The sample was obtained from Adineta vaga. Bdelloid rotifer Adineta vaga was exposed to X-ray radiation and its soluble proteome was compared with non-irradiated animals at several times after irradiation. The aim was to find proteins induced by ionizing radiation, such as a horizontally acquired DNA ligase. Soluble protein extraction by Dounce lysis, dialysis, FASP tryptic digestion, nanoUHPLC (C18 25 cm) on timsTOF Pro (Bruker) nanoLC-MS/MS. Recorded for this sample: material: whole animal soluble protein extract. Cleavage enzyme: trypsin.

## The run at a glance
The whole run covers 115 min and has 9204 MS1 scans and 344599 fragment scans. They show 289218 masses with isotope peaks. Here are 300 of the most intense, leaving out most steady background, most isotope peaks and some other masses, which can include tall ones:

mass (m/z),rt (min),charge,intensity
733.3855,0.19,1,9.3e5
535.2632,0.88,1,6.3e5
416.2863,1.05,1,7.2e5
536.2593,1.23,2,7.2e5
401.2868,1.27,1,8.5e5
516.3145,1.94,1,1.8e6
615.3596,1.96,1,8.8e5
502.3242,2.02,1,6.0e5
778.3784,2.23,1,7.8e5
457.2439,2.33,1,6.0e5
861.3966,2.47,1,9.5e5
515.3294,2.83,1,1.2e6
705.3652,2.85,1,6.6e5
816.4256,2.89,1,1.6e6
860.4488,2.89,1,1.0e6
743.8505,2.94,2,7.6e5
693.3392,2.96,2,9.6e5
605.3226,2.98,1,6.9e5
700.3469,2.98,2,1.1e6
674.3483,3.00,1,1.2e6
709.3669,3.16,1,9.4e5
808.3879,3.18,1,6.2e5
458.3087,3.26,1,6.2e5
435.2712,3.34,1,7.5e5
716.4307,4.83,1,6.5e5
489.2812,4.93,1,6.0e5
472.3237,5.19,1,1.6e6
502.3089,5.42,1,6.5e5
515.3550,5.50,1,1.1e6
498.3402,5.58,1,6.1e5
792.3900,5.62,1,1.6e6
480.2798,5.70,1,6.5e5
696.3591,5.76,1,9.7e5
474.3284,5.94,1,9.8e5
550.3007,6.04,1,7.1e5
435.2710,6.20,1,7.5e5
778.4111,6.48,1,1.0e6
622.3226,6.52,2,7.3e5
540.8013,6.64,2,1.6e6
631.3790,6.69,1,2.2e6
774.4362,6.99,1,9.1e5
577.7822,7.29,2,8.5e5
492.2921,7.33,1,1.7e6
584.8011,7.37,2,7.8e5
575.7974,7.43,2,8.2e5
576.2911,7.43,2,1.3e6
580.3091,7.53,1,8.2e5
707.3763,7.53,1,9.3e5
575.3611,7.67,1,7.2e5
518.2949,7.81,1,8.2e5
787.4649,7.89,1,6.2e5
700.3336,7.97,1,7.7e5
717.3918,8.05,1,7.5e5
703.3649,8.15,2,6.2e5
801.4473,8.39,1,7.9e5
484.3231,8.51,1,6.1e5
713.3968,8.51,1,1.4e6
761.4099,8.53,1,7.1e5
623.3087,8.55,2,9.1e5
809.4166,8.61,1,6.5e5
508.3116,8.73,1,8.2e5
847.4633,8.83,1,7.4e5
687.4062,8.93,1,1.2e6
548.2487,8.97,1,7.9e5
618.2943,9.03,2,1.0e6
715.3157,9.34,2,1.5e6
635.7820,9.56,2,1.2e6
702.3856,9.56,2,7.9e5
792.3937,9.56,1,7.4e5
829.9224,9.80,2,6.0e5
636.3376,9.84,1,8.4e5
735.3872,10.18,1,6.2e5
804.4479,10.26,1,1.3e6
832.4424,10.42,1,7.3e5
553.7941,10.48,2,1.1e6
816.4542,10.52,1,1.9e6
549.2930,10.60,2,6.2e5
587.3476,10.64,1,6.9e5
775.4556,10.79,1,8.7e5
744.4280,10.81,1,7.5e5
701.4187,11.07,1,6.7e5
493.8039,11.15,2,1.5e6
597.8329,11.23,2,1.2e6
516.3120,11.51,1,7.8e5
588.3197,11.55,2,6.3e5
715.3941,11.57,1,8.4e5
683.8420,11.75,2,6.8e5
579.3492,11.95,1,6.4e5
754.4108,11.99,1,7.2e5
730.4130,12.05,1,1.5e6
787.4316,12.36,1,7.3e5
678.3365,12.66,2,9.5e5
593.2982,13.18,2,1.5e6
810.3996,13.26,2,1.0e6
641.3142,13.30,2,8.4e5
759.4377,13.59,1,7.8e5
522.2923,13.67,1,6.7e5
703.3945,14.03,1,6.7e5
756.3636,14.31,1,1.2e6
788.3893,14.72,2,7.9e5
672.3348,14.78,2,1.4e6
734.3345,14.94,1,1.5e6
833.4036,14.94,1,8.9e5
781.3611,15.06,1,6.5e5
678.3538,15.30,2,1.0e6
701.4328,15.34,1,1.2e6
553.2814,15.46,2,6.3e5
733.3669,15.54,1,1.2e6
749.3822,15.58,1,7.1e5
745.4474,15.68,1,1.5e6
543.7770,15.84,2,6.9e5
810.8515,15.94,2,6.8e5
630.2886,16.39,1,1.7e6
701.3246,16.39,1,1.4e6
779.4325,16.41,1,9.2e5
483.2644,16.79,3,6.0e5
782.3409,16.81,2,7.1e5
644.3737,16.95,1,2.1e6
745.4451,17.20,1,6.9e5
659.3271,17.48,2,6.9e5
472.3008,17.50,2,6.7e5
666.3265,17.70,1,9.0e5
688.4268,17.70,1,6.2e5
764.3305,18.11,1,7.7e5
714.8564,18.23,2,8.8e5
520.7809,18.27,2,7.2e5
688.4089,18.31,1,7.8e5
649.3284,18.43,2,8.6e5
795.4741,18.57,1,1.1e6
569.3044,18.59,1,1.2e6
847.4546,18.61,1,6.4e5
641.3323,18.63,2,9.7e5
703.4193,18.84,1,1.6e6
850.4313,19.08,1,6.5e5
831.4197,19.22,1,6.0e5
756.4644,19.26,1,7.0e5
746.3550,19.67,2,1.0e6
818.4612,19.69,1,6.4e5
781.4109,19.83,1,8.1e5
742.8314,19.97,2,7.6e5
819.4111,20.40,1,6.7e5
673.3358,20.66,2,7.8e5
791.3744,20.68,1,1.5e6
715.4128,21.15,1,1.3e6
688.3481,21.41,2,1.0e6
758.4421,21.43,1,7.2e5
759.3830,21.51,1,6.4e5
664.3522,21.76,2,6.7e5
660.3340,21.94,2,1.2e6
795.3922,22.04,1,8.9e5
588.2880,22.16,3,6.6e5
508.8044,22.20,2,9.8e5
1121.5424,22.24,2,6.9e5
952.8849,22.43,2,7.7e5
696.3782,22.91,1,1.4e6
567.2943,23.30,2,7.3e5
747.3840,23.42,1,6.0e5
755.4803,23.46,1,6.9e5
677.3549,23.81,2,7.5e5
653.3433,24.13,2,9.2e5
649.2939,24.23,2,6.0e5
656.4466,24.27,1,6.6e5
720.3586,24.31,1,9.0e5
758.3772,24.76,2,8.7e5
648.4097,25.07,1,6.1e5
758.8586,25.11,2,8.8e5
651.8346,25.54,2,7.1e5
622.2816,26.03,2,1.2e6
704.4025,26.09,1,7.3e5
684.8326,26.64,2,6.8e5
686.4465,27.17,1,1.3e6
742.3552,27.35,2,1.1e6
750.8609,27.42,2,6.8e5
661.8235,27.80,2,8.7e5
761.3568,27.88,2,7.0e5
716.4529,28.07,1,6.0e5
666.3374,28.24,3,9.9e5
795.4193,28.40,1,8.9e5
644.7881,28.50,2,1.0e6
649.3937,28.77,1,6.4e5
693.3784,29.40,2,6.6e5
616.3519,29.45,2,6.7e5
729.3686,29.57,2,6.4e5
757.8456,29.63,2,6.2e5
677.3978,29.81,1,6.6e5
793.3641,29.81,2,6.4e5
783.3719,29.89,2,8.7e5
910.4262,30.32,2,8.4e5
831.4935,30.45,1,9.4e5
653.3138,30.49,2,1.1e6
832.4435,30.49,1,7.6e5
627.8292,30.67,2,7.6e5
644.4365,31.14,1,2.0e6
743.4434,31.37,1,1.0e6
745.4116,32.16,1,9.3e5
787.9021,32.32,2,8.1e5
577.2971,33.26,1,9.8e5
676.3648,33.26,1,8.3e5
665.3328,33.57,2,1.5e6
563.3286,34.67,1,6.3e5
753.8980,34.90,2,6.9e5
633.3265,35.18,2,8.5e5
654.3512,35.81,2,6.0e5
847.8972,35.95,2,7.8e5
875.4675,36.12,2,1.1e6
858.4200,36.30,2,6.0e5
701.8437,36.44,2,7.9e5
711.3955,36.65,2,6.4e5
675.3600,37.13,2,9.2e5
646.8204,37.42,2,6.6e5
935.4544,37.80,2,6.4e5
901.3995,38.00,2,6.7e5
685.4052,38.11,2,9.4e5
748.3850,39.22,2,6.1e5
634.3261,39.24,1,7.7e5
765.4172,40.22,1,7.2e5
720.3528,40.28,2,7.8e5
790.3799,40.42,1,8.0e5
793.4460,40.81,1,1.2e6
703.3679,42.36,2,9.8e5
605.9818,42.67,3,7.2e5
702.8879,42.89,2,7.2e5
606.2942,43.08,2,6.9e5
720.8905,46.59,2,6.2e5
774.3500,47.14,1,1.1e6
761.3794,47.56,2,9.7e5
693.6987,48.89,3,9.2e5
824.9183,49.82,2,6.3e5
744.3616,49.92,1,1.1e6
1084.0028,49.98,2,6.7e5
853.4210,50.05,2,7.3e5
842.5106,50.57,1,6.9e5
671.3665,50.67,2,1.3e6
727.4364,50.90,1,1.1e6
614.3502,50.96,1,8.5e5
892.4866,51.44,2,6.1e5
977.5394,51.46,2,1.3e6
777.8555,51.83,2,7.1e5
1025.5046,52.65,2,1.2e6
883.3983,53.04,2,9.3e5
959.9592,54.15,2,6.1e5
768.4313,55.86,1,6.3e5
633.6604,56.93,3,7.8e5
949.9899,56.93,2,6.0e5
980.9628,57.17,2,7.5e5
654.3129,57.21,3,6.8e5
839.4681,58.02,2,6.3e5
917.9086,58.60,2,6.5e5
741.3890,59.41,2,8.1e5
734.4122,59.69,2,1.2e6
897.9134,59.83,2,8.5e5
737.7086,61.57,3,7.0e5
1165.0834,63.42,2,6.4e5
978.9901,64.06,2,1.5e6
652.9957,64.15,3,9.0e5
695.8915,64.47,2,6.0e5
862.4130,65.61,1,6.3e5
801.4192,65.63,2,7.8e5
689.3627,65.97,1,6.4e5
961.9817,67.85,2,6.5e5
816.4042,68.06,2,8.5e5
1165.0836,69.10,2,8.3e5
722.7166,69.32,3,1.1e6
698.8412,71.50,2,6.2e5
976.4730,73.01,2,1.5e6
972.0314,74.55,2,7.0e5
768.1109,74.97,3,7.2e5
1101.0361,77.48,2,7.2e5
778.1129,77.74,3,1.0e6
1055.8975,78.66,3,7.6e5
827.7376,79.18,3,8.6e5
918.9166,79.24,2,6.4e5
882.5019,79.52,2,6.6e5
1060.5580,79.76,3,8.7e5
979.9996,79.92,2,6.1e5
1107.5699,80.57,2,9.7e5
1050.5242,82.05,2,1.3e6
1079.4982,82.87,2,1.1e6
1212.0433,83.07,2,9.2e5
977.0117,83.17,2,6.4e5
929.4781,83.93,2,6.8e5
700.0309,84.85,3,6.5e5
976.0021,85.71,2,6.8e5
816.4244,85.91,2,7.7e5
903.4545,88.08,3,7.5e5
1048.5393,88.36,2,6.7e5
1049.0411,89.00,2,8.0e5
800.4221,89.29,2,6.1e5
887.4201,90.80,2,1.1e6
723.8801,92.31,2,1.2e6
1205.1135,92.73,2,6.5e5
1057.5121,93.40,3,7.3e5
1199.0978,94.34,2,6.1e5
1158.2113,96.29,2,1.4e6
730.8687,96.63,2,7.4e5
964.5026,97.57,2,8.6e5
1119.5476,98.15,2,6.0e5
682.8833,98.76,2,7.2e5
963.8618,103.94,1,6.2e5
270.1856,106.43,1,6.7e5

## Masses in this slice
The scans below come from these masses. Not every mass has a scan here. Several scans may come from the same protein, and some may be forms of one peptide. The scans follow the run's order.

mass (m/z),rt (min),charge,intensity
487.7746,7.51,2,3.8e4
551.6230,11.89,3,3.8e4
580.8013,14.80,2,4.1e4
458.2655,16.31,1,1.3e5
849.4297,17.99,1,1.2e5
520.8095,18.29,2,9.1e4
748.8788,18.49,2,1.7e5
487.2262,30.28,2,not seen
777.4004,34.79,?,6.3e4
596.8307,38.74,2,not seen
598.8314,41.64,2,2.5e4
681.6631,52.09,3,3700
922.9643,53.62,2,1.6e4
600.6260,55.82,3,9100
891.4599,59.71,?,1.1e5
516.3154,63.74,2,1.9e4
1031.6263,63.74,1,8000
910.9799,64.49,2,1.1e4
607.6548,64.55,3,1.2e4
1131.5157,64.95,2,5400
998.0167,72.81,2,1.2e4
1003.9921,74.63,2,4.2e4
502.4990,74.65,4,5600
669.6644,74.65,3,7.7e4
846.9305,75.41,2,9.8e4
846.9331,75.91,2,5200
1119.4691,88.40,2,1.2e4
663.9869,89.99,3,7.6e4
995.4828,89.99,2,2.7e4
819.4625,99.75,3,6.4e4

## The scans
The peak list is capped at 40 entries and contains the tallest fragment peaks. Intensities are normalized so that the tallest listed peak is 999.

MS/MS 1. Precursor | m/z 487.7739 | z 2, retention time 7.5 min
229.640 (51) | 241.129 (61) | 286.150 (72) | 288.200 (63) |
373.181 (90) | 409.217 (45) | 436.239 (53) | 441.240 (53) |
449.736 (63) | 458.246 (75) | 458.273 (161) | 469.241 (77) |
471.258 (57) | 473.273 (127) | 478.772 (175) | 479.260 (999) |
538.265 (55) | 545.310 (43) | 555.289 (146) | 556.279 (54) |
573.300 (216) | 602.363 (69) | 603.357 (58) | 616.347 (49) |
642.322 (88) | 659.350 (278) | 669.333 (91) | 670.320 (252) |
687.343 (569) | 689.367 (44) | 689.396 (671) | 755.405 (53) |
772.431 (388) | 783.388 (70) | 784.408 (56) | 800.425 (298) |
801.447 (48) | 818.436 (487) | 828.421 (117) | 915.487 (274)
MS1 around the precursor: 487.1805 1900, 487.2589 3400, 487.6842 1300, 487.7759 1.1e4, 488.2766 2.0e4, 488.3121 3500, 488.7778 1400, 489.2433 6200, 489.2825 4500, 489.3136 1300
Peptide call: unidentified

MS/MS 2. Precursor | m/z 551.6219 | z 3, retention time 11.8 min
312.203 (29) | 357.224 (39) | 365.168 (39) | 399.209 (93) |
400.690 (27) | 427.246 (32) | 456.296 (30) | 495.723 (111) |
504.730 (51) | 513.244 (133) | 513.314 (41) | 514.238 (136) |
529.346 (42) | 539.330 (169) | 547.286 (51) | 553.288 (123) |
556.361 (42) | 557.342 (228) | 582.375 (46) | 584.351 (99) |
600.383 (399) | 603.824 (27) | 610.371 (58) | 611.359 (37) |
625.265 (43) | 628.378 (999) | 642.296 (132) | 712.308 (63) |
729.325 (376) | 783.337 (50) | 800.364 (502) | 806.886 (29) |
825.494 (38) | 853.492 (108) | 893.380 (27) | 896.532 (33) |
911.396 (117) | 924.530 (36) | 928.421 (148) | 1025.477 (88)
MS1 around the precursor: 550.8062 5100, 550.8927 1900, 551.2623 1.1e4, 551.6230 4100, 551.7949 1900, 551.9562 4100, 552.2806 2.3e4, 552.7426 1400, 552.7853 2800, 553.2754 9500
Peptide call: RLSVTAPQASQDSHR
ID confidence: almost certain
Not ruled out: none close
Fragment assignments:
mz,ion
399.21,y3
514.24,y4
642.30,y5
729.33,y6
365.17,y6 2+
800.36,y7
400.69,y7 2+
928.42,y8
1025.48,y9
513.24,y9 2+
357.22,b3
456.30,b4
557.34,b5
628.38,b6
853.49,b8
427.25,b8 2+
924.53,b9
625.27,y5-NH3
712.31,y6-NH3
783.34,y7-NH3
911.40,y8-NH3
504.73,y9-NH3 2+
539.33,b5-H2O
610.37,b6-H2O
611.36,b6-NH3
529.35,a5
600.38,a6
825.49,a8
896.53,a9

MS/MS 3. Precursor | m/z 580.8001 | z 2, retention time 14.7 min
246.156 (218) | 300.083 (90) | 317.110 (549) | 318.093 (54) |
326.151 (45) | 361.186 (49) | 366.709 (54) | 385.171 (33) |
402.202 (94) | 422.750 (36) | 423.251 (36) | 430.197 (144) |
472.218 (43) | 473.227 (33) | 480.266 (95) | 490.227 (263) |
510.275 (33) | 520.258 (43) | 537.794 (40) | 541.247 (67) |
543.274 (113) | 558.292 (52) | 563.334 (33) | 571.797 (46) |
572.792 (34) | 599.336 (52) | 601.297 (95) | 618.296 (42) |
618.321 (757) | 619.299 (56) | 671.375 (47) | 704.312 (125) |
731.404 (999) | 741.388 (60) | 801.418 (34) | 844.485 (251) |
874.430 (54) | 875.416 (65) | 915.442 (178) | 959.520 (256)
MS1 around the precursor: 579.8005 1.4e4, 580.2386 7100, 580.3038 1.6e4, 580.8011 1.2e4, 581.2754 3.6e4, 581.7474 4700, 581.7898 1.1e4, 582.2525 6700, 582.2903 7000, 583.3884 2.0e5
Peptide call: SNDILKEDAR
ID confidence: almost certain
Not ruled out: none close
Fragment assignments:
mz,ion
246.16,y2
361.19,y3
490.23,y4
618.32,y5
731.40,y6
844.49,y7
422.75,y7 2+
959.52,y8
480.27,y8 2+
317.11,b3
430.20,b4
543.27,b5
671.38,b6
915.44,b8
472.22,y4-H2O
601.30,y5-NH3
300.08,b3-NH3
402.20,a4
571.80,precursor-H2O 2+
423.25,y7 2+ isotope

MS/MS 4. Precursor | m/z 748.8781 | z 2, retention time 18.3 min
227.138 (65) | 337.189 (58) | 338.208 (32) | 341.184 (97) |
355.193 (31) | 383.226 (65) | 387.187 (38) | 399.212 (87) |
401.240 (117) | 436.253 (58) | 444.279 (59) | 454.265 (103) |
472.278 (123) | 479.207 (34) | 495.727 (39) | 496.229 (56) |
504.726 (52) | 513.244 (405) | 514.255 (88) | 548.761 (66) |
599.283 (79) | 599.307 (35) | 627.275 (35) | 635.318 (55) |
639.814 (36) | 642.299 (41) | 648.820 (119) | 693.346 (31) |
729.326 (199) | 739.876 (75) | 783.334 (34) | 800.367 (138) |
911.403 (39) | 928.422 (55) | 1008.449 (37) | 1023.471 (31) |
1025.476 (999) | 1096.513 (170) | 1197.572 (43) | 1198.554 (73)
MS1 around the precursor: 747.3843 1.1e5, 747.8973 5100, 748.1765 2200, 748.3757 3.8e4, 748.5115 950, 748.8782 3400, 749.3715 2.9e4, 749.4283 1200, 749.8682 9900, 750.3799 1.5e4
Against scan 2, the neutral mass is about 156.10 Da lighter. The peaks in common include scan 2's y3, y5, y6, y7, y8, y9 and y9 2+. Shifted by that mass: that scan's b5 to 401.24 (b4 here), b6 to 472.28 (b5 here).
Peptide call: LSVTAPQASQDSHR
ID confidence: almost certain
Not ruled out: none close
Fragment assignments:
mz,ion
399.21,y3
642.30,y5
729.33,y6
800.37,y7
928.42,y8
1025.48,y9
513.24,y9 2+
1096.51,y10
548.76,y10 2+
1197.57,y11
599.28,y11 2+
648.82,y12 2+
401.24,b4
472.28,b5
496.23,y4-H2O
783.33,y7-NH3
911.40,y8-NH3
1008.45,y9-NH3
504.73,y9-NH3 2+
639.81,y12-H2O 2+
383.23,b4-H2O
454.27,b5-H2O
444.28,a5
739.88,precursor-H2O 2+
627.28,int PQASQD

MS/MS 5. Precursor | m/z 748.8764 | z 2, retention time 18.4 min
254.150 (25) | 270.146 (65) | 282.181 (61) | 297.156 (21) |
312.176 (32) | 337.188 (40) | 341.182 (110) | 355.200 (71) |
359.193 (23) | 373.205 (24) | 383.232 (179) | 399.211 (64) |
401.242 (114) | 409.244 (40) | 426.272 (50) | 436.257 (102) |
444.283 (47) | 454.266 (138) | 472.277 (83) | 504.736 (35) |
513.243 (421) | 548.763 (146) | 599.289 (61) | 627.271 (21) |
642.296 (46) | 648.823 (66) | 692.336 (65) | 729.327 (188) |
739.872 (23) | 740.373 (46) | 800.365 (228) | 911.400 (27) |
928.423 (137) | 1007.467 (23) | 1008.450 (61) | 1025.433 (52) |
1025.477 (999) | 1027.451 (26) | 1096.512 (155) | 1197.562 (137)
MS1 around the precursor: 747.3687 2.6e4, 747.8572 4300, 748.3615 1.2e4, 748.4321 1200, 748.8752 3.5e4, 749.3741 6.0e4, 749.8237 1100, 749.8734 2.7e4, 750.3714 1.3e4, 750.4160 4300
Same precursor as scan 4 and at about the same time. Shared peaks include that scan's y8, y9, y9 2+, y10, y10 2+, y11, y11 2+ and y12 2+.
Peptide call: LSVTAPQASQDSHR
ID confidence: almost certain
Not ruled out: none close
Fragment assignments:
mz,ion
312.18,y2
399.21,y3
642.30,y5
729.33,y6
800.37,y7
928.42,y8
1025.48,y9
513.24,y9 2+
1096.51,y10
548.76,y10 2+
1197.56,y11
599.29,y11 2+
648.82,y12 2+
692.34,y13 2+
401.24,b4
472.28,b5
911.40,y8-NH3
1007.47,y9-H2O
1008.45,y9-NH3
504.74,y9-NH3 2+
282.18,b3-H2O
383.23,b4-H2O
454.27,b5-H2O
444.28,a5
739.87,precursor-H2O 2+
270.15,int TAP
297.16,int APQ
359.19,int SVTA
627.27,int PQASQD

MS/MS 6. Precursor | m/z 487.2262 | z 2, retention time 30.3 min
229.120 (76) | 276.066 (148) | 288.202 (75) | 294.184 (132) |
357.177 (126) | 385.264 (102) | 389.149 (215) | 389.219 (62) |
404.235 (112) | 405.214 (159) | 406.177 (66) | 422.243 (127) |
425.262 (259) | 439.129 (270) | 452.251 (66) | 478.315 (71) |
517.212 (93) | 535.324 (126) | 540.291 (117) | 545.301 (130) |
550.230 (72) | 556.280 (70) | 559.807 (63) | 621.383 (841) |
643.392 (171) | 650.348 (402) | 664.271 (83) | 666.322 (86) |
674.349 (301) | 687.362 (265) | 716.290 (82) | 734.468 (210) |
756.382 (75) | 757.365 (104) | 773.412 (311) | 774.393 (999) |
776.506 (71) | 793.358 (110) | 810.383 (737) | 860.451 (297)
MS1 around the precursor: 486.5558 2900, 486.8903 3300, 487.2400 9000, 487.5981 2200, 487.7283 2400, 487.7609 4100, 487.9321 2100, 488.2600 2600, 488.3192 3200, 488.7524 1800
Peptide call: YC[+57.0215]DLQFK
ID confidence: highly likely
Not ruled out: none close
Fragment assignments:
mz,ion
294.18,y2
422.24,y3
535.32,y4
650.35,y5
810.38,y6
439.13,b3
405.21,y3-NH3
793.36,y6-NH3
357.18,int DLQ
389.15,int C[+57.0215]DL
389.22,int LQF
517.21,int C[+57.0215]DLQ

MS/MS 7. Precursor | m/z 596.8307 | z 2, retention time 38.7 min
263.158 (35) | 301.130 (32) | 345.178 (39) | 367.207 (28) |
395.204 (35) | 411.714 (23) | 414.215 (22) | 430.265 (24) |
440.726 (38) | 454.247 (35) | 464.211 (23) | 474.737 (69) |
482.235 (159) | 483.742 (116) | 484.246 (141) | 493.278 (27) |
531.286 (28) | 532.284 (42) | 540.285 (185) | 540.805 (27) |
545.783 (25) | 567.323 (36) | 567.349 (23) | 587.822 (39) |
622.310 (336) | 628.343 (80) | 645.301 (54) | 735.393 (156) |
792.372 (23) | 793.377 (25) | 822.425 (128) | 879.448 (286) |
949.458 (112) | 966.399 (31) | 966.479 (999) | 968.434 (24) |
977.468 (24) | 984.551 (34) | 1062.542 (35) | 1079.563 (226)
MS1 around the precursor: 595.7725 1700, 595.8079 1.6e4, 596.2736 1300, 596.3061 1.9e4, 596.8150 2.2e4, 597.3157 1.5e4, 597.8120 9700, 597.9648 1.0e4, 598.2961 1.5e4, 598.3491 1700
Peptide call: ILSGSLHYFR
ID confidence: almost certain
Not ruled out: none close
Fragment assignments:
mz,ion
622.31,y4
735.39,y5
822.43,y6
411.71,y6 2+
879.45,y7
966.48,y8
483.74,y8 2+
1079.56,y9
540.29,y9 2+
949.46,y8-NH3
474.74,y8-H2O 2+
1062.54,y9-NH3
587.82,precursor-H2O 2+
301.13,int HY
345.18,int LSGS
395.20,int GSLH
414.22,int LHY
484.25,y8 2+ isotope

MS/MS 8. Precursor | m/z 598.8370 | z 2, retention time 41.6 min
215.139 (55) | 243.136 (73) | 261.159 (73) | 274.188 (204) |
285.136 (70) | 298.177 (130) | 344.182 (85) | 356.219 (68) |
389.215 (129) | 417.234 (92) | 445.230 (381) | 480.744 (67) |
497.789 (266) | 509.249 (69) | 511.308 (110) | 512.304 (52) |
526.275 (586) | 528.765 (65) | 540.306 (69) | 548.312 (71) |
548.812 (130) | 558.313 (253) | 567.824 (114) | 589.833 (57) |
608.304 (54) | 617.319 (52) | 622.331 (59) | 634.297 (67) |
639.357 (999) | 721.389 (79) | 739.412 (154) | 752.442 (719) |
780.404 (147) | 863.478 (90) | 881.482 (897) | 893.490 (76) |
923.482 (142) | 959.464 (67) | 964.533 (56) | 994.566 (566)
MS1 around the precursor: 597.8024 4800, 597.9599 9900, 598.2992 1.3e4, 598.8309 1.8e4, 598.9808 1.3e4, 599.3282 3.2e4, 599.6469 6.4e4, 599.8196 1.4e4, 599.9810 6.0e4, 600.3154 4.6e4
Peptide call: TLTEINLQHK
ID confidence: more likely than not
Not ruled out: TLTEILNQHK - less likely
The peaks leave doubt about the order of one residue pair.
Fragment assignments, assuming the first:
mz,ion
639.36,y5
752.44,y6
881.48,y7
548.31,y9 2+
215.14,b2
445.23,b4
558.31,b5
622.33,y5-NH3
863.48,y7-H2O
298.18,b3-H2O
540.31,b5-H2O
417.23,a4
589.83,precursor-H2O 2+
243.14,int EI
344.18,int LTE

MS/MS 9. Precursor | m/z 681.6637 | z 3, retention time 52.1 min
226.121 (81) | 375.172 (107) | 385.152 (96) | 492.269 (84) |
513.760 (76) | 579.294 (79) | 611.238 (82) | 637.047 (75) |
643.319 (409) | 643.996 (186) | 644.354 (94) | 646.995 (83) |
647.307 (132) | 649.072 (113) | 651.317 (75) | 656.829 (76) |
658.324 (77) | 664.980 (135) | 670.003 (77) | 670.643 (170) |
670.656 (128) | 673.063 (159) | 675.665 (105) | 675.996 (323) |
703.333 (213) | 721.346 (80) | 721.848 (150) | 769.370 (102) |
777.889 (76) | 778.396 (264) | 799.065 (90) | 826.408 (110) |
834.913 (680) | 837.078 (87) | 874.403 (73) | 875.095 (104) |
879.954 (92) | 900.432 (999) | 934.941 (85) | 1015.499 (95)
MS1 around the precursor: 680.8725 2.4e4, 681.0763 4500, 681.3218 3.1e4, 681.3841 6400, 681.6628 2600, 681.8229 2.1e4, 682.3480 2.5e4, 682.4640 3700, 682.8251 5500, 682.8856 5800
Peptide call: DKMNLERPEAGYFSMVR
ID confidence: highly likely
Not ruled out: none close
Fragment assignments:
mz,ion
492.27,y4
656.83,y11 2+
721.35,y12 2+
777.89,y13 2+
834.91,y14 2+
900.43,y15 2+
643.32,y16 3+
375.17,b3
934.94,b16 2+
769.37,y13-NH3 2+
826.41,y14-NH3 2+
226.12,b2-H2O
675.67,precursor-H2O 3+
676.00,precursor-NH3 3+

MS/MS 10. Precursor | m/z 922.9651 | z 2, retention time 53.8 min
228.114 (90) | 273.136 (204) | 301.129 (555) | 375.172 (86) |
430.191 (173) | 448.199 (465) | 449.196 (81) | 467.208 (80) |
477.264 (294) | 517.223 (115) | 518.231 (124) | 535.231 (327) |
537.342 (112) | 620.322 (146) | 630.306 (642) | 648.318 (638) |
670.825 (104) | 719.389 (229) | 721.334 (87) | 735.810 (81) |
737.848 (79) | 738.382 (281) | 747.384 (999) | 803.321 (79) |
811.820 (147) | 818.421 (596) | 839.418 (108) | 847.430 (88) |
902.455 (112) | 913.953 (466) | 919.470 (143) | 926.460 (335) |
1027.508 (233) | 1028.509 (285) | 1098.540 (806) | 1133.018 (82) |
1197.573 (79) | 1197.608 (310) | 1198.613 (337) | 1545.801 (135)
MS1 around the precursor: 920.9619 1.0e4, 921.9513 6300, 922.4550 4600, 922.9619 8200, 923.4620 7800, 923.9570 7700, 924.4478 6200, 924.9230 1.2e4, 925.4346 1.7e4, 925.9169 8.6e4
Peptide call: HYFSIVATSTNFGATTK
ID confidence: almost certain
Not ruled out: none close
Fragment assignments:
mz,ion
477.26,y5
738.38,y7
926.46,y9
1027.51,y10
1098.54,y11
1197.61,y12
301.13,b2
448.20,b3
535.23,b4
648.32,b5
747.38,b6
818.42,b7
919.47,b8
430.19,b3-H2O
517.22,b4-H2O
630.31,b5-H2O
273.14,a2
620.32,a5
719.39,a6
913.95,precursor-H2O 2+
1028.51,y10 isotope
1198.61,y12 isotope

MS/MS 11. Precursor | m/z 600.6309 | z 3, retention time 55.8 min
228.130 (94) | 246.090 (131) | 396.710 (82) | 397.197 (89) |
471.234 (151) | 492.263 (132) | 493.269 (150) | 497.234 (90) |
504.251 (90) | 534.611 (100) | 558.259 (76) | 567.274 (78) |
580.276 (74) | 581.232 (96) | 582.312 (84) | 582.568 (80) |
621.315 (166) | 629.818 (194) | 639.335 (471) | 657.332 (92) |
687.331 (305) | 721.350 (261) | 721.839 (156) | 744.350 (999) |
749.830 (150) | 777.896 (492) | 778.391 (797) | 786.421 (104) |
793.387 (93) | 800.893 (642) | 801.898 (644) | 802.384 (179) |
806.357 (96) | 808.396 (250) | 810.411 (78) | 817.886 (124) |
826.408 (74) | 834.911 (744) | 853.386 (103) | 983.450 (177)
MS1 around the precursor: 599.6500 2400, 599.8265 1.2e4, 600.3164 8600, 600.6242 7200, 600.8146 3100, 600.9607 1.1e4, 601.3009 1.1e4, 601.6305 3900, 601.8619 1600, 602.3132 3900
Compared with scan 9, the neutral mass is about 243.10 Da lighter. Recurring here: that scan's y4, y12 2+, y13 2+ and y14 2+.
Peptide call: MNLERPEAGYFSMVR
ID confidence: highly likely
Not ruled out: none close
Fragment assignments:
mz,ion
492.26,y4
639.34,y5
802.38,y6
721.35,y12 2+
777.90,y13 2+
834.91,y14 2+
246.09,b2
471.23,b8 2+
621.32,y5-H2O
826.41,y14-NH3 2+
853.39,b7-NH3
778.39,y13 2+ isotope

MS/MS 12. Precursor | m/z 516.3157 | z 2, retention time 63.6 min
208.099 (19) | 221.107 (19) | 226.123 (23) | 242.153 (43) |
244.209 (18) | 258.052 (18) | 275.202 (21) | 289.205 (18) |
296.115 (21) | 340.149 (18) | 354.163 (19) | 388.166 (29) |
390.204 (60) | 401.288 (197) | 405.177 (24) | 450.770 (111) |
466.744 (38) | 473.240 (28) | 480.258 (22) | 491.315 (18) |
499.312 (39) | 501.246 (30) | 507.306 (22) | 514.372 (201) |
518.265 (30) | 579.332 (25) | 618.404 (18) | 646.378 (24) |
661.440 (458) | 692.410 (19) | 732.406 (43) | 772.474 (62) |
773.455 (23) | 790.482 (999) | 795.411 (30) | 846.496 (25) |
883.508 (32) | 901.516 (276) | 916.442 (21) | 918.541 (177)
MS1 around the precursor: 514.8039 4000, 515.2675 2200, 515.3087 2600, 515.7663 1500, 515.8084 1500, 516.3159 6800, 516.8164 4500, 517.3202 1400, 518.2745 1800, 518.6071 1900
Peptide call: LQEFILLR
ID confidence: almost certain
Not ruled out: none close
Fragment assignments:
mz,ion
401.29,y3
514.37,y4
661.44,y5
790.48,y6
918.54,y7
242.15,b2
518.27,b4
772.47,y6-H2O
773.46,y6-NH3
901.52,y7-NH3
450.77,y7-H2O 2+
354.16,b3-NH3
507.31,precursor-H2O 2+
390.20,int EFI
405.18,int QEF

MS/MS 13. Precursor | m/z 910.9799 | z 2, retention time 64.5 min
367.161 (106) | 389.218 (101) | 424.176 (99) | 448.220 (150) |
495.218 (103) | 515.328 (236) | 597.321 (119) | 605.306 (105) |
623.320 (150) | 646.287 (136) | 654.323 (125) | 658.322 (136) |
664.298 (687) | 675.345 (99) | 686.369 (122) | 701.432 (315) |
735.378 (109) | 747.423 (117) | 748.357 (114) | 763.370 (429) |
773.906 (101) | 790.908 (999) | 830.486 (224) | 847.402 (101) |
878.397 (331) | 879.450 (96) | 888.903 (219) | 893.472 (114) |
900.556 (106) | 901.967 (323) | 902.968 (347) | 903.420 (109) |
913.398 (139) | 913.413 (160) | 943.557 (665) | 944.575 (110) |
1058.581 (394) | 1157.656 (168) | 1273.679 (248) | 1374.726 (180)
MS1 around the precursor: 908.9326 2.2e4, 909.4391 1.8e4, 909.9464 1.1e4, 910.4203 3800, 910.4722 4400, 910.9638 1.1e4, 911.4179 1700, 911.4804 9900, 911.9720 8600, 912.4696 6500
Peptide call: KMSTTDVDLESVLQVR
ID confidence: highly likely
Not ruled out: none close
Fragment assignments:
mz,ion
515.33,y4
701.43,y6
830.49,y7
943.56,y8
1058.58,y9
1157.66,y10
448.22,b4
664.30,b6
763.37,b7
878.40,b8
646.29,b6-H2O
901.97,precursor-H2O 2+

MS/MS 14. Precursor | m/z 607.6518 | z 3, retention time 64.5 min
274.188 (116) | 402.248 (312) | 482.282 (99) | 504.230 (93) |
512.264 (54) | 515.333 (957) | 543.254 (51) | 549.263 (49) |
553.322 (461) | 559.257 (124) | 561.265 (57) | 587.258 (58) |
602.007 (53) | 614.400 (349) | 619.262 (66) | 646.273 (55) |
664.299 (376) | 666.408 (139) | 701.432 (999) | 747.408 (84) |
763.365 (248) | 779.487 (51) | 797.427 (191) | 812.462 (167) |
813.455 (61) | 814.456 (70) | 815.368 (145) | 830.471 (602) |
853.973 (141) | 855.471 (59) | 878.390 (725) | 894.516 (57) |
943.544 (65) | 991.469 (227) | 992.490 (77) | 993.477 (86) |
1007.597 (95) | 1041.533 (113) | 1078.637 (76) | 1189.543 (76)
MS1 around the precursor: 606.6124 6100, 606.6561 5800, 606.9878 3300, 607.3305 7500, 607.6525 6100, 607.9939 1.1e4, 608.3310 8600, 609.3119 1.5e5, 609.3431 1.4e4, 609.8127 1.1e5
Same neutral mass as scan 13, at another charge and at about the same time. The peaks in common include scan 13's b6, b7, b8, y4, y6, y7 and y8.
Peptide call: KMSTTDVDLESVLQVR
ID confidence: almost certain
Not ruled out: none close
Fragment assignments:
mz,ion
274.19,y2
402.25,y3
515.33,y4
614.40,y5
701.43,y6
830.47,y7
943.54,y8
549.26,b5
664.30,b6
763.37,b7
878.39,b8
991.47,b9
812.46,y7-H2O
813.46,y7-NH3
1189.54,b11-H2O

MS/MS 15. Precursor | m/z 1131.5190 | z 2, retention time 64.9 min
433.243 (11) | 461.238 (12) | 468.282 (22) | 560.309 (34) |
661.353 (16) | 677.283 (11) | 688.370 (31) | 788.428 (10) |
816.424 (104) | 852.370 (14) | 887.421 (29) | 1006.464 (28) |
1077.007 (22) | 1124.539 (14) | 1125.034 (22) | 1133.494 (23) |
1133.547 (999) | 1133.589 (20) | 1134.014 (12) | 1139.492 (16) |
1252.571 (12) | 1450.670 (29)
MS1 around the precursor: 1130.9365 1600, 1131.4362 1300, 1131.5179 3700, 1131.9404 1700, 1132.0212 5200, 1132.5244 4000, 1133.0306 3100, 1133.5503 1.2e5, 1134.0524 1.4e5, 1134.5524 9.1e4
Peptide call: YSPLVTSYDYDAPLNESGDR
ID confidence: highly likely
Not ruled out: none close
Fragment assignments:
mz,ion
677.28,y6
887.42,y8
1006.46,y18 2+
461.24,b4
560.31,b5
661.35,b6
433.24,a4

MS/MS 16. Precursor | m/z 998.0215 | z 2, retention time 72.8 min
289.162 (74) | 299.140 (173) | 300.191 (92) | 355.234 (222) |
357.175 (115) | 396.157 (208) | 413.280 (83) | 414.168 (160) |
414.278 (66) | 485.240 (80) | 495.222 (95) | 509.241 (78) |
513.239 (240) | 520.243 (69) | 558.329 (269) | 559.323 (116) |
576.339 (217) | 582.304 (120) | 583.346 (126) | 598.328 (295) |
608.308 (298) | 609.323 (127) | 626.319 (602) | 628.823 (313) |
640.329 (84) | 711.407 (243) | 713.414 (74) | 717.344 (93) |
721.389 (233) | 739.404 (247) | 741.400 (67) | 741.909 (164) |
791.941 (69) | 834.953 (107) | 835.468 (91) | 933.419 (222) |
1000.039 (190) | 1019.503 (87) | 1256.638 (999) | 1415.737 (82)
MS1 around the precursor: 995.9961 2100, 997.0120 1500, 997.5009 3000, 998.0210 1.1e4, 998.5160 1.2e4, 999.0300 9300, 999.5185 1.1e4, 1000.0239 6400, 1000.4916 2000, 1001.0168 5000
Peptide call: YYSVLLPILSEHQYNR
ID confidence: almost certain
Not ruled out: none close
Fragment assignments:
mz,ion
289.16,y2
717.34,y5
933.42,y7
1256.64,y10
628.82,y10 2+
741.91,y12 2+
834.95,y14 2+
414.17,b3
513.24,b4
626.32,b5
739.40,b6
396.16,b3-H2O
495.22,b4-H2O
608.31,b5-H2O
721.39,b6-H2O
299.14,a2
485.24,a4
598.33,a5
711.41,a6
300.19,int SVL

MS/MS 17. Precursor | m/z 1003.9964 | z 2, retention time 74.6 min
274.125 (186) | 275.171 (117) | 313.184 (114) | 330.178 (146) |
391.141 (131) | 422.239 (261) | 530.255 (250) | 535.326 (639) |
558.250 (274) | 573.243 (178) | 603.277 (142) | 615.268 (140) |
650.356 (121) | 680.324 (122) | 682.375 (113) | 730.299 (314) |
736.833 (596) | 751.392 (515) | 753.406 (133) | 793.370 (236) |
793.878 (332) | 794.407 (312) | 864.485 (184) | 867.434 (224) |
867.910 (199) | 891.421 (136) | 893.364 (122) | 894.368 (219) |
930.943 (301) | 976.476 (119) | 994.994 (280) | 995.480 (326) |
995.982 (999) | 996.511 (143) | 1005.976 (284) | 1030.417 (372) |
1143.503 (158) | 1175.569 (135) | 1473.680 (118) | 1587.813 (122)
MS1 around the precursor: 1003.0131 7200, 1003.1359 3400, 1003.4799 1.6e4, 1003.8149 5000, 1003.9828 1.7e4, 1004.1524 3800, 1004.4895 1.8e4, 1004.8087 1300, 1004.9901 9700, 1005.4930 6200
Peptide call: C[+57.0215]IFHGDYHILTDIFQK
ID confidence: almost certain
Not ruled out: none close
Fragment assignments:
mz,ion
275.17,y2
422.24,y3
535.33,y4
650.36,y5
751.39,y6
864.49,y7
867.43,y14 2+
274.13,b2
558.25,b4
615.27,b5
730.30,b6
893.36,b7
1030.42,b8
1143.50,b9
736.83,b12 2+
793.37,b13 2+
930.94,b15 2+
530.26,a4
994.99,precursor-H2O 2+
995.48,precursor-NH3 2+
793.88,b13 2+ isotope

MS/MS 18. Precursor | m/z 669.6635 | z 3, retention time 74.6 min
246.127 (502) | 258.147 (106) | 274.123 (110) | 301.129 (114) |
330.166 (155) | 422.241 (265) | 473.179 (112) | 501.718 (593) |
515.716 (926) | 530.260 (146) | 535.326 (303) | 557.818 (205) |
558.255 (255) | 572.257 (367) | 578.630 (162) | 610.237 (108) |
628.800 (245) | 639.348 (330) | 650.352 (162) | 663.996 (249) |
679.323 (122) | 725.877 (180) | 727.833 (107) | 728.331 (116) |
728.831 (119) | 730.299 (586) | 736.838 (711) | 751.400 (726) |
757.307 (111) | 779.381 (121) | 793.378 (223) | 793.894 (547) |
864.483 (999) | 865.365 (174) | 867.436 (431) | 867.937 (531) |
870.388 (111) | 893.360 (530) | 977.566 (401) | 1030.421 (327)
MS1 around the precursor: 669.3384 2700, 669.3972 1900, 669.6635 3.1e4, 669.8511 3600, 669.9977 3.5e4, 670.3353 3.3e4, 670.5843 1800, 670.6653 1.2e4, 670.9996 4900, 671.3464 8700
Same neutral mass as scan 17, at another charge and at about the same time. The peaks in common include that scan's b12 2+, b13 2+, y3, y4, y5, y6, y7 and y14 2+.
Peptide call: C[+57.0215]IFHGDYHILTDIFQK
ID confidence: almost certain
Not ruled out: none close
Fragment assignments:
mz,ion
422.24,y3
535.33,y4
650.35,y5
751.40,y6
864.48,y7
977.57,y8
557.82,y9 2+
639.35,y10 2+
867.44,y14 2+
578.63,y14 3+
274.12,b2
558.26,b4
730.30,b6
893.36,b7
1030.42,b8
515.72,b8 2+
572.26,b9 2+
628.80,b10 2+
679.32,b11 2+
736.84,b12 2+
793.38,b13 2+
258.15,y2-NH3
727.83,b12-H2O 2+
246.13,a2
865.37,a7
664.00,precursor-NH3 3+
301.13,int YH
330.17,int LTD
473.18,int HGDY
728.33,b12-H2O 2+ isotope
728.83,b12-H2O 2+ 2nd isotope
867.94,y14 2+ isotope

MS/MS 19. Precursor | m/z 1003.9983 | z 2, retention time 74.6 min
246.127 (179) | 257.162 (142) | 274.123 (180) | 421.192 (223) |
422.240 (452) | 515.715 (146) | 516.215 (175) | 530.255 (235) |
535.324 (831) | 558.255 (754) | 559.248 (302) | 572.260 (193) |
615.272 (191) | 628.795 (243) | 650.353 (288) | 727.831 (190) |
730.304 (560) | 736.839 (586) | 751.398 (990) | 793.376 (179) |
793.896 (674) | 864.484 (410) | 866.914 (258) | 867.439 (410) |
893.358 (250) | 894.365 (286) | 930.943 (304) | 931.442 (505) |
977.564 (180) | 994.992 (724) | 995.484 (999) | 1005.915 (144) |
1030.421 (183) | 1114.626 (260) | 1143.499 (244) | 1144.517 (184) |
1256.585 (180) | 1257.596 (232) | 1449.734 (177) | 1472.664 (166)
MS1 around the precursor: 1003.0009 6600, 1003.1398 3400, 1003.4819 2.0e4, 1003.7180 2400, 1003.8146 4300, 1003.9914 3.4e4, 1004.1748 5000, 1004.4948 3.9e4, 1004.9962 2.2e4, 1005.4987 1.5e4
Same precursor as scan 17 and at about the same time. Recurring here: scan 17's b13 2+, b15 2+, y3, y4, y5, y6, y7 and y14 2+.
Peptide call: C[+57.0215]IFHGDYHILTDIFQK
ID confidence: almost certain
Not ruled out: none close
Fragment assignments:
mz,ion
422.24,y3
535.32,y4
650.35,y5
751.40,y6
864.48,y7
977.56,y8
1114.63,y9
1449.73,y12
793.90,y13 2+
867.44,y14 2+
274.12,b2
421.19,b3
558.26,b4
615.27,b5
730.30,b6
893.36,b7
1030.42,b8
515.72,b8 2+
1143.50,b9
572.26,b9 2+
1256.59,b10
628.80,b10 2+
1472.66,b12
736.84,b12 2+
793.38,b13 2+
866.91,b14 2+
930.94,b15 2+
257.16,y2-H2O
727.83,b12-H2O 2+
246.13,a2
530.26,a4
994.99,precursor-H2O 2+
995.48,precursor-NH3 2+
516.22,b8 2+ isotope
894.37,b7 isotope
931.44,b15 2+ isotope
1257.60,b10 isotope

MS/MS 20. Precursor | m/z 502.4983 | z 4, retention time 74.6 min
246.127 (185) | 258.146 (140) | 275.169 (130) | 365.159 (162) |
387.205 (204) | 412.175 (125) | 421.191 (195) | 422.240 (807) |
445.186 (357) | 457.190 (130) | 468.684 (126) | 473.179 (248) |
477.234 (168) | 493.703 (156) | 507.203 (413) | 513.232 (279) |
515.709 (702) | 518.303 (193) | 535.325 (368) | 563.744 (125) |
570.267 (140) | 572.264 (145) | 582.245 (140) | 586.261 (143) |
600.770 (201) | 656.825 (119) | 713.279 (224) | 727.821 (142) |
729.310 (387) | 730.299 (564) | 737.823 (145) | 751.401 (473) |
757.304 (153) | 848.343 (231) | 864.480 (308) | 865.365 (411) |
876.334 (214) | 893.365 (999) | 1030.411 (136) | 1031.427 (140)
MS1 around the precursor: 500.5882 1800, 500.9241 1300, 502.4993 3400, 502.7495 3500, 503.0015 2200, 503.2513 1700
The same neutral mass as scan 18, in a different charge state and at about the same time. Shared peaks include that scan's b7, b8, b8 2+, b9 2+, y3, y4, y6 and y7.
Peptide call: C[+57.0215]IFHGDYHILTDIFQK
ID confidence: almost certain
Not ruled out: none close
Fragment assignments:
mz,ion
275.17,y2
422.24,y3
535.33,y4
751.40,y6
864.48,y7
421.19,b3
730.30,b6
893.37,b7
1030.41,b8
515.71,b8 2+
572.26,b9 2+
258.15,y2-NH3
518.30,y4-NH3
727.82,b12-H2O 2+
246.13,a2
865.37,a7
473.18,int HGDY
477.23,int TDIF

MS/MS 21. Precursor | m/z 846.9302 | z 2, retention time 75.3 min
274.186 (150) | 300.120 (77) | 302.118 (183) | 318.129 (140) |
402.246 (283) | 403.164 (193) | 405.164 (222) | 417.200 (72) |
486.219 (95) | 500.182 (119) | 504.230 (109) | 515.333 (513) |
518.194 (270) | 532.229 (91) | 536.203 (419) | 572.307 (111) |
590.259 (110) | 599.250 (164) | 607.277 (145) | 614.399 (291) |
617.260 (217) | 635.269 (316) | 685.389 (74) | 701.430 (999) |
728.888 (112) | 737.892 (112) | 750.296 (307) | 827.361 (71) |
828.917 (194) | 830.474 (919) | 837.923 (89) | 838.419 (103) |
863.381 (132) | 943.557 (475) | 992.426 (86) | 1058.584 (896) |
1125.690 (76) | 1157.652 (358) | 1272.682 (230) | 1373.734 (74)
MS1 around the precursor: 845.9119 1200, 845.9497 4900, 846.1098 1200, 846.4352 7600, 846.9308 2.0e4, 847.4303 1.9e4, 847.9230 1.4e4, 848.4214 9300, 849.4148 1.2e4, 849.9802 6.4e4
Compared with scan 14, the neutral mass is about 128.09 Da lighter. The peaks in common include that scan's y2, y3, y4, y5, y6, y7 and y8. Shifted by that mass: scan 14's b6 to 536.20 (b5 here), b7 to 635.27 (b6 here), b8 to 750.30 (b7 here), b9 to 863.38 (b8 here).
Peptide call: MSTTDVDLESVLQVR
ID confidence: almost certain
Not ruled out: none close
Fragment assignments:
mz,ion
274.19,y2
402.25,y3
515.33,y4
614.40,y5
701.43,y6
830.47,y7
943.56,y8
1058.58,y9
1157.65,y10
1272.68,y11
1373.73,y12
737.89,y13 2+
536.20,b5
635.27,b6
750.30,b7
863.38,b8
992.43,b9
728.89,y13-H2O 2+
302.12,b3-H2O
403.16,b4-H2O
518.19,b5-H2O
617.26,b6-H2O
607.28,a6
837.92,precursor-H2O 2+
838.42,precursor-NH3 2+
300.12,int TTD-H2O
318.13,int TTD
405.16,int STTD
417.20,int TTDV

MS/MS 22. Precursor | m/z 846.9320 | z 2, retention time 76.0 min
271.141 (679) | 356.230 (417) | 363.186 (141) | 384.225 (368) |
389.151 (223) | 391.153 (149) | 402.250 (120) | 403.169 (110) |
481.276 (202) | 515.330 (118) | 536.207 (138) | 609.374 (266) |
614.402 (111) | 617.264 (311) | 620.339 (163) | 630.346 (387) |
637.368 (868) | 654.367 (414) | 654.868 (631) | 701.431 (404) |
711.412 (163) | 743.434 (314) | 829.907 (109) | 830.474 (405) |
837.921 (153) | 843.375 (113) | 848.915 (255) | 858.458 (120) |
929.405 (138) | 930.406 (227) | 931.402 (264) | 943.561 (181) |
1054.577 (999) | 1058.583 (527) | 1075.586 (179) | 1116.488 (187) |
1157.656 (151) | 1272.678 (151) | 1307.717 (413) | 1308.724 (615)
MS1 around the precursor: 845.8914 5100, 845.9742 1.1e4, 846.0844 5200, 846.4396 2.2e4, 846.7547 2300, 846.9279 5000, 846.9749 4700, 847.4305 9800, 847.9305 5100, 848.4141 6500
The same precursor as scan 21. The peaks in common include that scan's y4, y5, y6, y7, y8, y9, y10 and y11.
Peptide call: MSTTDVDLESVLQVR
ID confidence: almost certain
Not ruled out: none close
Fragment assignments:
mz,ion
402.25,y3
515.33,y4
614.40,y5
701.43,y6
830.47,y7
943.56,y8
1058.58,y9
1157.66,y10
1272.68,y11
536.21,b5
403.17,b4-H2O
617.26,b6-H2O
837.92,precursor-H2O 2+
Likely co-fragmented peptide: GVNLPGVPVDLPAVSEK [z=2] - b3 271.14, y3 363.19, b4 384.23, b5 481.28, y6 630.35, b7 637.37, y7 743.43, y8 858.46, y10 1054.58, y13 1307.72

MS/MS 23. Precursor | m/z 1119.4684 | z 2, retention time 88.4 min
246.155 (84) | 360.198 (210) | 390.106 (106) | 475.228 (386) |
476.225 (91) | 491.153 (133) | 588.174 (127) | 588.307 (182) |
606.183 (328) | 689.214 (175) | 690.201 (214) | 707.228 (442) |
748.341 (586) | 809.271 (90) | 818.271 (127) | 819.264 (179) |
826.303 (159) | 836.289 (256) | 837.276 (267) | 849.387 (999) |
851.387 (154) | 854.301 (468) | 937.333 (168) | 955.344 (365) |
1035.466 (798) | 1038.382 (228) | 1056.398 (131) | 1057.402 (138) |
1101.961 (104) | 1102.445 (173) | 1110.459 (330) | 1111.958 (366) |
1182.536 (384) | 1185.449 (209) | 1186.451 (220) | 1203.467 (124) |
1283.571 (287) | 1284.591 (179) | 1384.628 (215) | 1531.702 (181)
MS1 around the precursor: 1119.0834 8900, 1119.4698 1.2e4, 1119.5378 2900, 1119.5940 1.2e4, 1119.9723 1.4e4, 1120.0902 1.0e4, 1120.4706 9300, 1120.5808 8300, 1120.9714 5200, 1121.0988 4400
Peptide call: DTC[+57.0215]NDTFTTFWTC[+57.0215]LDNAR
ID confidence: almost certain
Not ruled out: none close
Fragment assignments:
mz,ion
246.16,y2
360.20,y3
475.23,y4
588.31,y5
748.34,y6
849.39,y7
1035.47,y8
1182.54,y9
1283.57,y10
1384.63,y11
1531.70,y12
491.15,b4
606.18,b5
707.23,b6
854.30,b7
955.34,b8
1056.40,b9
1203.47,b10
588.17,b5-H2O
689.21,b6-H2O
690.20,b6-NH3
836.29,b7-H2O
837.28,b7-NH3
937.33,b8-H2O
1038.38,b9-H2O
1185.45,b10-H2O
1186.45,b10-NH3
826.30,a7
1110.46,precursor-H2O 2+
390.11,int C[+57.0215]ND
1057.40,b9 isotope

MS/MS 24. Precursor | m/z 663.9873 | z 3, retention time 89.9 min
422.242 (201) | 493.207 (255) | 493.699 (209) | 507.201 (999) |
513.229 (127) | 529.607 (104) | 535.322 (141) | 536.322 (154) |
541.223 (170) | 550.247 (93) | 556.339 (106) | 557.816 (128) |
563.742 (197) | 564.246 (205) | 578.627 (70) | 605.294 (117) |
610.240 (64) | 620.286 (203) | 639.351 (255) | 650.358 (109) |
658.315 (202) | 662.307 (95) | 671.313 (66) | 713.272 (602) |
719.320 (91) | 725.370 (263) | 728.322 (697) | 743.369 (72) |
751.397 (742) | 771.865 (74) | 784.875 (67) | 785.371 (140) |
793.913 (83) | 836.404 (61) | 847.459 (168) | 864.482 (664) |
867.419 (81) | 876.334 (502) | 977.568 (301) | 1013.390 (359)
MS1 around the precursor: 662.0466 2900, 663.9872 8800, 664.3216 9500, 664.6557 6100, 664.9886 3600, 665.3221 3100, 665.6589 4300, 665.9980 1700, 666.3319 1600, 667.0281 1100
Against scan 20, the neutral mass is about 17.02 Da lighter. Shared peaks include that scan's y3, y4, y6 and y7. Moved by the same mass, divided by the ion's charge: that scan's b6 to 713.27, b7 to 876.33, b8 to 1013.39, b8 2+ to 507.20, b9 2+ to 563.74.
Peptide call: C[+39.9949]IFHGDYHILTDIFQK
ID confidence: more likely than not
Not ruled out: none close
Fragment assignments:
mz,ion
422.24,y3
535.32,y4
650.36,y5
751.40,y6
864.48,y7
977.57,y8
557.82,y9 2+
639.35,y10 2+
725.37,y12 2+
529.61,y13 3+
578.63,y14 3+
541.22,b4
713.27,b6
876.33,b7
1013.39,b8
507.20,b8 2+
563.74,b9 2+
620.29,b10 2+
728.32,b12 2+
847.46,y7-NH3
719.32,b12-H2O 2+
513.23,a4
658.32,precursor-NH3 3+
564.25,b9 2+ isotope

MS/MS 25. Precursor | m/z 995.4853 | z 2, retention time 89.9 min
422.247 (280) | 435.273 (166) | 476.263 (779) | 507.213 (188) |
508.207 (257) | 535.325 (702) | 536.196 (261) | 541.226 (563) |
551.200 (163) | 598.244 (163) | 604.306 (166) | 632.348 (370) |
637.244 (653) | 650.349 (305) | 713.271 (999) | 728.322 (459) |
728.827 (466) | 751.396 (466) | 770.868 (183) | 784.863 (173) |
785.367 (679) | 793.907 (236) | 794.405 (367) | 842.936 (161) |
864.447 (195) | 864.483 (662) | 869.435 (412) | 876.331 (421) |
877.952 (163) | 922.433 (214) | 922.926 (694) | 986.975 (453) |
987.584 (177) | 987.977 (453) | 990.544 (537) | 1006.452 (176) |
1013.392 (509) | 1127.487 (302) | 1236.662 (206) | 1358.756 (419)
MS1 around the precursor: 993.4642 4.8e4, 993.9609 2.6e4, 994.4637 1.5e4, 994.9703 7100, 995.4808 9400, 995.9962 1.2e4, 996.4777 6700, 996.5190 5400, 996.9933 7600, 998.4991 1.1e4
Against scan 20, the neutral mass is about 17.01 Da lighter. Recurring here: that scan's y3, y4, y6 and y7. Shifted by that mass: that scan's b8 to 1013.39.
Peptide call: C[+39.9949]IFHGDYHILTDIFQK
ID confidence: more likely than not
Not ruled out: none close
Fragment assignments:
mz,ion
422.25,y3
535.33,y4
650.35,y5
751.40,y6
864.48,y7
793.91,y13 2+
541.23,b4
598.24,b5
713.27,b6
876.33,b7
1013.39,b8
728.32,b12 2+
784.86,b13 2+
922.43,b15 2+
632.35,y5-H2O
986.98,precursor-NH3 2+
728.83,b12 2+ isotope
794.41,y13 2+ isotope

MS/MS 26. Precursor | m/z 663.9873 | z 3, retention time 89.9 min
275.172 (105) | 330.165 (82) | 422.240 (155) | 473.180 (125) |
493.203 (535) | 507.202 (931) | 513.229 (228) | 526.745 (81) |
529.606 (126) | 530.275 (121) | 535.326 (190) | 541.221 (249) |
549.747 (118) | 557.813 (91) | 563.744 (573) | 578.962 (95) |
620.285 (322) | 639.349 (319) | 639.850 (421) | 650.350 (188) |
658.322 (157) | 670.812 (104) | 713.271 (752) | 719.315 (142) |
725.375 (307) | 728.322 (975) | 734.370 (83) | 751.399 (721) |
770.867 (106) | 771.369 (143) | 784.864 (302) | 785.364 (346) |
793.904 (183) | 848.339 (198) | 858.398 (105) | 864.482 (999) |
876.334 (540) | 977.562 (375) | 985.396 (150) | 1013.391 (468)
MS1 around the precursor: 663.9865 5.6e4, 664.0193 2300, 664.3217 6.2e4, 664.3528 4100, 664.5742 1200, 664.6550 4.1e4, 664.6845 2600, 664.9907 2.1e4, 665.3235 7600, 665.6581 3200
Compared with scan 20, the neutral mass is about 17.02 Da lighter. The peaks in common include scan 20's y2, y3, y4, y6 and y7. Shifted by that mass, divided by the ion's charge: that scan's b6 to 713.27, b7 to 876.33, b8 to 1013.39, b8 2+ to 507.20, b9 2+ to 563.74.
Peptide call: C[+39.9949]IFHGDYHILTDIFQK
ID confidence: more likely than not
Not ruled out: none close
Fragment assignments:
mz,ion
275.17,y2
422.24,y3
535.33,y4
650.35,y5
751.40,y6
864.48,y7
977.56,y8
557.81,y9 2+
639.35,y10 2+
725.38,y12 2+
793.90,y13 2+
529.61,y13 3+
541.22,b4
713.27,b6
876.33,b7
1013.39,b8
507.20,b8 2+
563.74,b9 2+
620.29,b10 2+
670.81,b11 2+
728.32,b12 2+
784.86,b13 2+
858.40,b14 2+
734.37,y6-NH3
719.32,b12-H2O 2+
513.23,a4
848.34,a7
985.40,a8
658.32,precursor-NH3 3+
330.17,int LTD
473.18,int HGDY
639.85,y10 2+ isotope
785.36,b13 2+ isotope

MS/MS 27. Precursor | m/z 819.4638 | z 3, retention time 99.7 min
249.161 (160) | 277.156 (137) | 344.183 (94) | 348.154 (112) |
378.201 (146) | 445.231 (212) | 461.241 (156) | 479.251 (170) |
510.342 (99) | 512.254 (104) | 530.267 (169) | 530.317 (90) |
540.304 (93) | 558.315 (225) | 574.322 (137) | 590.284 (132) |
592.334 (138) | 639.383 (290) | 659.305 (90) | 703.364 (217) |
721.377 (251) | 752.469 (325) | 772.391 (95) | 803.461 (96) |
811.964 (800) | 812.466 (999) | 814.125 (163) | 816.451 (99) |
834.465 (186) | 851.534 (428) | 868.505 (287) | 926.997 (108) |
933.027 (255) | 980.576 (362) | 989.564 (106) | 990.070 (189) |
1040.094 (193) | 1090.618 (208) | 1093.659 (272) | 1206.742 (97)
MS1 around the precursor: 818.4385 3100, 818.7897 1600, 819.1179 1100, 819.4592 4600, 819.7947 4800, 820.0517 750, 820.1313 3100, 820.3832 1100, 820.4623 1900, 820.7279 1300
Peptide call: IYTTLELPTMSLIEVLEILHK
ID confidence: about even
Not ruled out: IYTTIELPTMSLIEVLEILHK - about even
The sequence fits with Ile and with Leu.
Fragment assignments, assuming the first:
mz,ion
510.34,y4
639.38,y5
752.47,y6
851.53,y7
980.58,y8
1093.66,y9
1206.74,y10
811.96,y14 2+
868.51,y15 2+
933.03,y16 2+
989.56,y17 2+
1040.09,y18 2+
1090.62,y19 2+
277.16,b2
378.20,b3
479.25,b4
592.33,b5
721.38,b6
834.47,b7
461.24,b4-H2O
574.32,b5-H2O
703.36,b6-H2O
816.45,b7-H2O
249.16,a2
344.18,int TLE
445.23,int TTLE
530.27,int PTMSL
812.47,y14 2+ isotope
990.07,y17 2+ isotope

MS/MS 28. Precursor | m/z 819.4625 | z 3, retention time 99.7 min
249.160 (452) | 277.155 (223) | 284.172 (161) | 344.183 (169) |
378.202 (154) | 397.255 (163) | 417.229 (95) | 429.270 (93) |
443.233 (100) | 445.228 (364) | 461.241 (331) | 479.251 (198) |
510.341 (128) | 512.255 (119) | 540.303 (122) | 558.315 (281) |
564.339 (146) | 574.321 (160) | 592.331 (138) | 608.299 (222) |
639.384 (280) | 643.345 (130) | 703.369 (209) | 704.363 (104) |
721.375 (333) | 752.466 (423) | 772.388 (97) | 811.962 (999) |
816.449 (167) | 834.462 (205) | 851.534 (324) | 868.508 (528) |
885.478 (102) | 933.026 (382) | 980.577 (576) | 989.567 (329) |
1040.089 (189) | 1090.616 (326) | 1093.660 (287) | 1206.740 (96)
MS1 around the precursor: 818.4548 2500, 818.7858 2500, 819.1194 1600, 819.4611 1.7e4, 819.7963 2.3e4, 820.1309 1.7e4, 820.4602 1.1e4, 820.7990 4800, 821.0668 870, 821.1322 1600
Peptide call: IYTTLELPTMSLIEVLEILHK
ID confidence: about even
Not ruled out: IYTTIELPTMSLIEVLEILHK - about even
The sequence fits with Ile and with Leu.
Fragment assignments, assuming the first:
mz,ion
284.17,y2
397.26,y3
510.34,y4
639.38,y5
752.47,y6
851.53,y7
980.58,y8
1093.66,y9
1206.74,y10
811.96,y14 2+
868.51,y15 2+
933.03,y16 2+
989.57,y17 2+
1040.09,y18 2+
1090.62,y19 2+
277.16,b2
378.20,b3
479.25,b4
592.33,b5
721.38,b6
834.46,b7
461.24,b4-H2O
574.32,b5-H2O
703.37,b6-H2O
816.45,b7-H2O
249.16,a2
564.34,a5
344.18,int TLE
443.23,int LPTM
445.23,int TTLE
643.35,int PTMSLI

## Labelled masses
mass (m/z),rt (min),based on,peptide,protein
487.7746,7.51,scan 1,no label,-
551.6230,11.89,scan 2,RLSVTAPQASQDSHR,Uncharacterized protein (A0A815ZZR7)
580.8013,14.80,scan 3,SNDILKEDAR,Uncharacterized protein (A0A815ZZR7)
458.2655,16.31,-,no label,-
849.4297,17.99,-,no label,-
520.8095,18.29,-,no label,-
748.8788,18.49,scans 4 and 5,LSVTAPQASQDSHR,Uncharacterized protein (A0A815ZZR7)
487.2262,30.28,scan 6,YC[+57.0215]DLQFK,NADH dehydrogenase [ubiquinone] 1 alpha subcomplex subunit 8 (A0A813RNI0)
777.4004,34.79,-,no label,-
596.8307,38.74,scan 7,ILSGSLHYFR,Beta-galactosidase (A0A816FEP2)
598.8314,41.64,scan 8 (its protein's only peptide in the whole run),TLTEINLQHK (uncertain),"F-box domain-containing protein (A0A815JCY8), if the peptide is right (rests on one peptide)"
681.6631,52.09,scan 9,DKMNLERPEAGYFSMVR,NADH dehydrogenase [ubiquinone] 1 alpha subcomplex subunit 8 (A0A813RNI0)
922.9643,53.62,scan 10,HYFSIVATSTNFGATTK,Uncharacterized protein (A0A815ZZR7)
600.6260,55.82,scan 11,MNLERPEAGYFSMVR,NADH dehydrogenase [ubiquinone] 1 alpha subcomplex subunit 8 (A0A813RNI0)
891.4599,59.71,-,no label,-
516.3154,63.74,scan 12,LQEFILLR,Uncharacterized protein (A0A815ZZR7)
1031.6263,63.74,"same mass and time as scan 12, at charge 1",LQEFILLR,Uncharacterized protein (A0A815ZZR7)
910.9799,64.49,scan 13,KMSTTDVDLESVLQVR,Uncharacterized protein (A0A815ZZR7)
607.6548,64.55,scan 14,KMSTTDVDLESVLQVR,Uncharacterized protein (A0A815ZZR7)
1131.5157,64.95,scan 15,YSPLVTSYDYDAPLNESGDR,Beta-galactosidase (A0A816FEP2)
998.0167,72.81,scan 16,YYSVLLPILSEHQYNR,Beta-galactosidase (A0A816FEP2)
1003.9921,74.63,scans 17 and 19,C[+57.0215]IFHGDYHILTDIFQK,Uncharacterized protein (A0A815ZZR7)
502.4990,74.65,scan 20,C[+57.0215]IFHGDYHILTDIFQK,Uncharacterized protein (A0A815ZZR7)
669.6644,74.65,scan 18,C[+57.0215]IFHGDYHILTDIFQK,Uncharacterized protein (A0A815ZZR7)
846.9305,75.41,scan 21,MSTTDVDLESVLQVR,Uncharacterized protein (A0A815ZZR7)
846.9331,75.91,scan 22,MSTTDVDLESVLQVR,Uncharacterized protein (A0A815ZZR7)
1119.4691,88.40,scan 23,DTC[+57.0215]NDTFTTFWTC[+57.0215]LDNAR,NADH dehydrogenase [ubiquinone] 1 alpha subcomplex subunit 8 (A0A813RNI0)
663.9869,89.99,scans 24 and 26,C[+39.9949]IFHGDYHILTDIFQK (uncertain),"Uncharacterized protein (A0A815ZZR7), if the peptide is right"
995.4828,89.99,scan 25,C[+39.9949]IFHGDYHILTDIFQK (uncertain),"Uncharacterized protein (A0A815ZZR7), if the peptide is right"
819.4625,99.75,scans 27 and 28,IYTTLELPTMSLIEVLEILHK (I or L uncertain),Uncharacterized protein (A0A815ZZR7)

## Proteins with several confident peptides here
- Scans 2, 3, 4, 5, 10, 12, 13, 14, 17, 18, 19, 20, 21, 22, 27 and 28: 9 peptides of Uncharacterized protein (XAT740_LOCUS46353, A0A815ZZR7, Adineta ricciae). These scans cover residues 45-60, 63-77, 89-114 and 139-184 of its 203 residues. Scans 24, 25 and 26 may belong here too.
- Scans 6, 9, 11 and 23: 4 peptides of NADH dehydrogenase [ubiquinone] 1 alpha subcomplex subunit 8 (BJG266_LOCUS4325, A0A813RNI0, Adineta steineri). These scans cover residues 37-43, 78-95 and 117-133 of its 195 residues.
- Scans 7, 15 and 16: 3 peptides of Beta-galactosidase (XAT740_LOCUS56778, A0A816FEP2, Adineta ricciae). These scans cover residues 240-249, 352-367 and 523-542 of its 723 residues.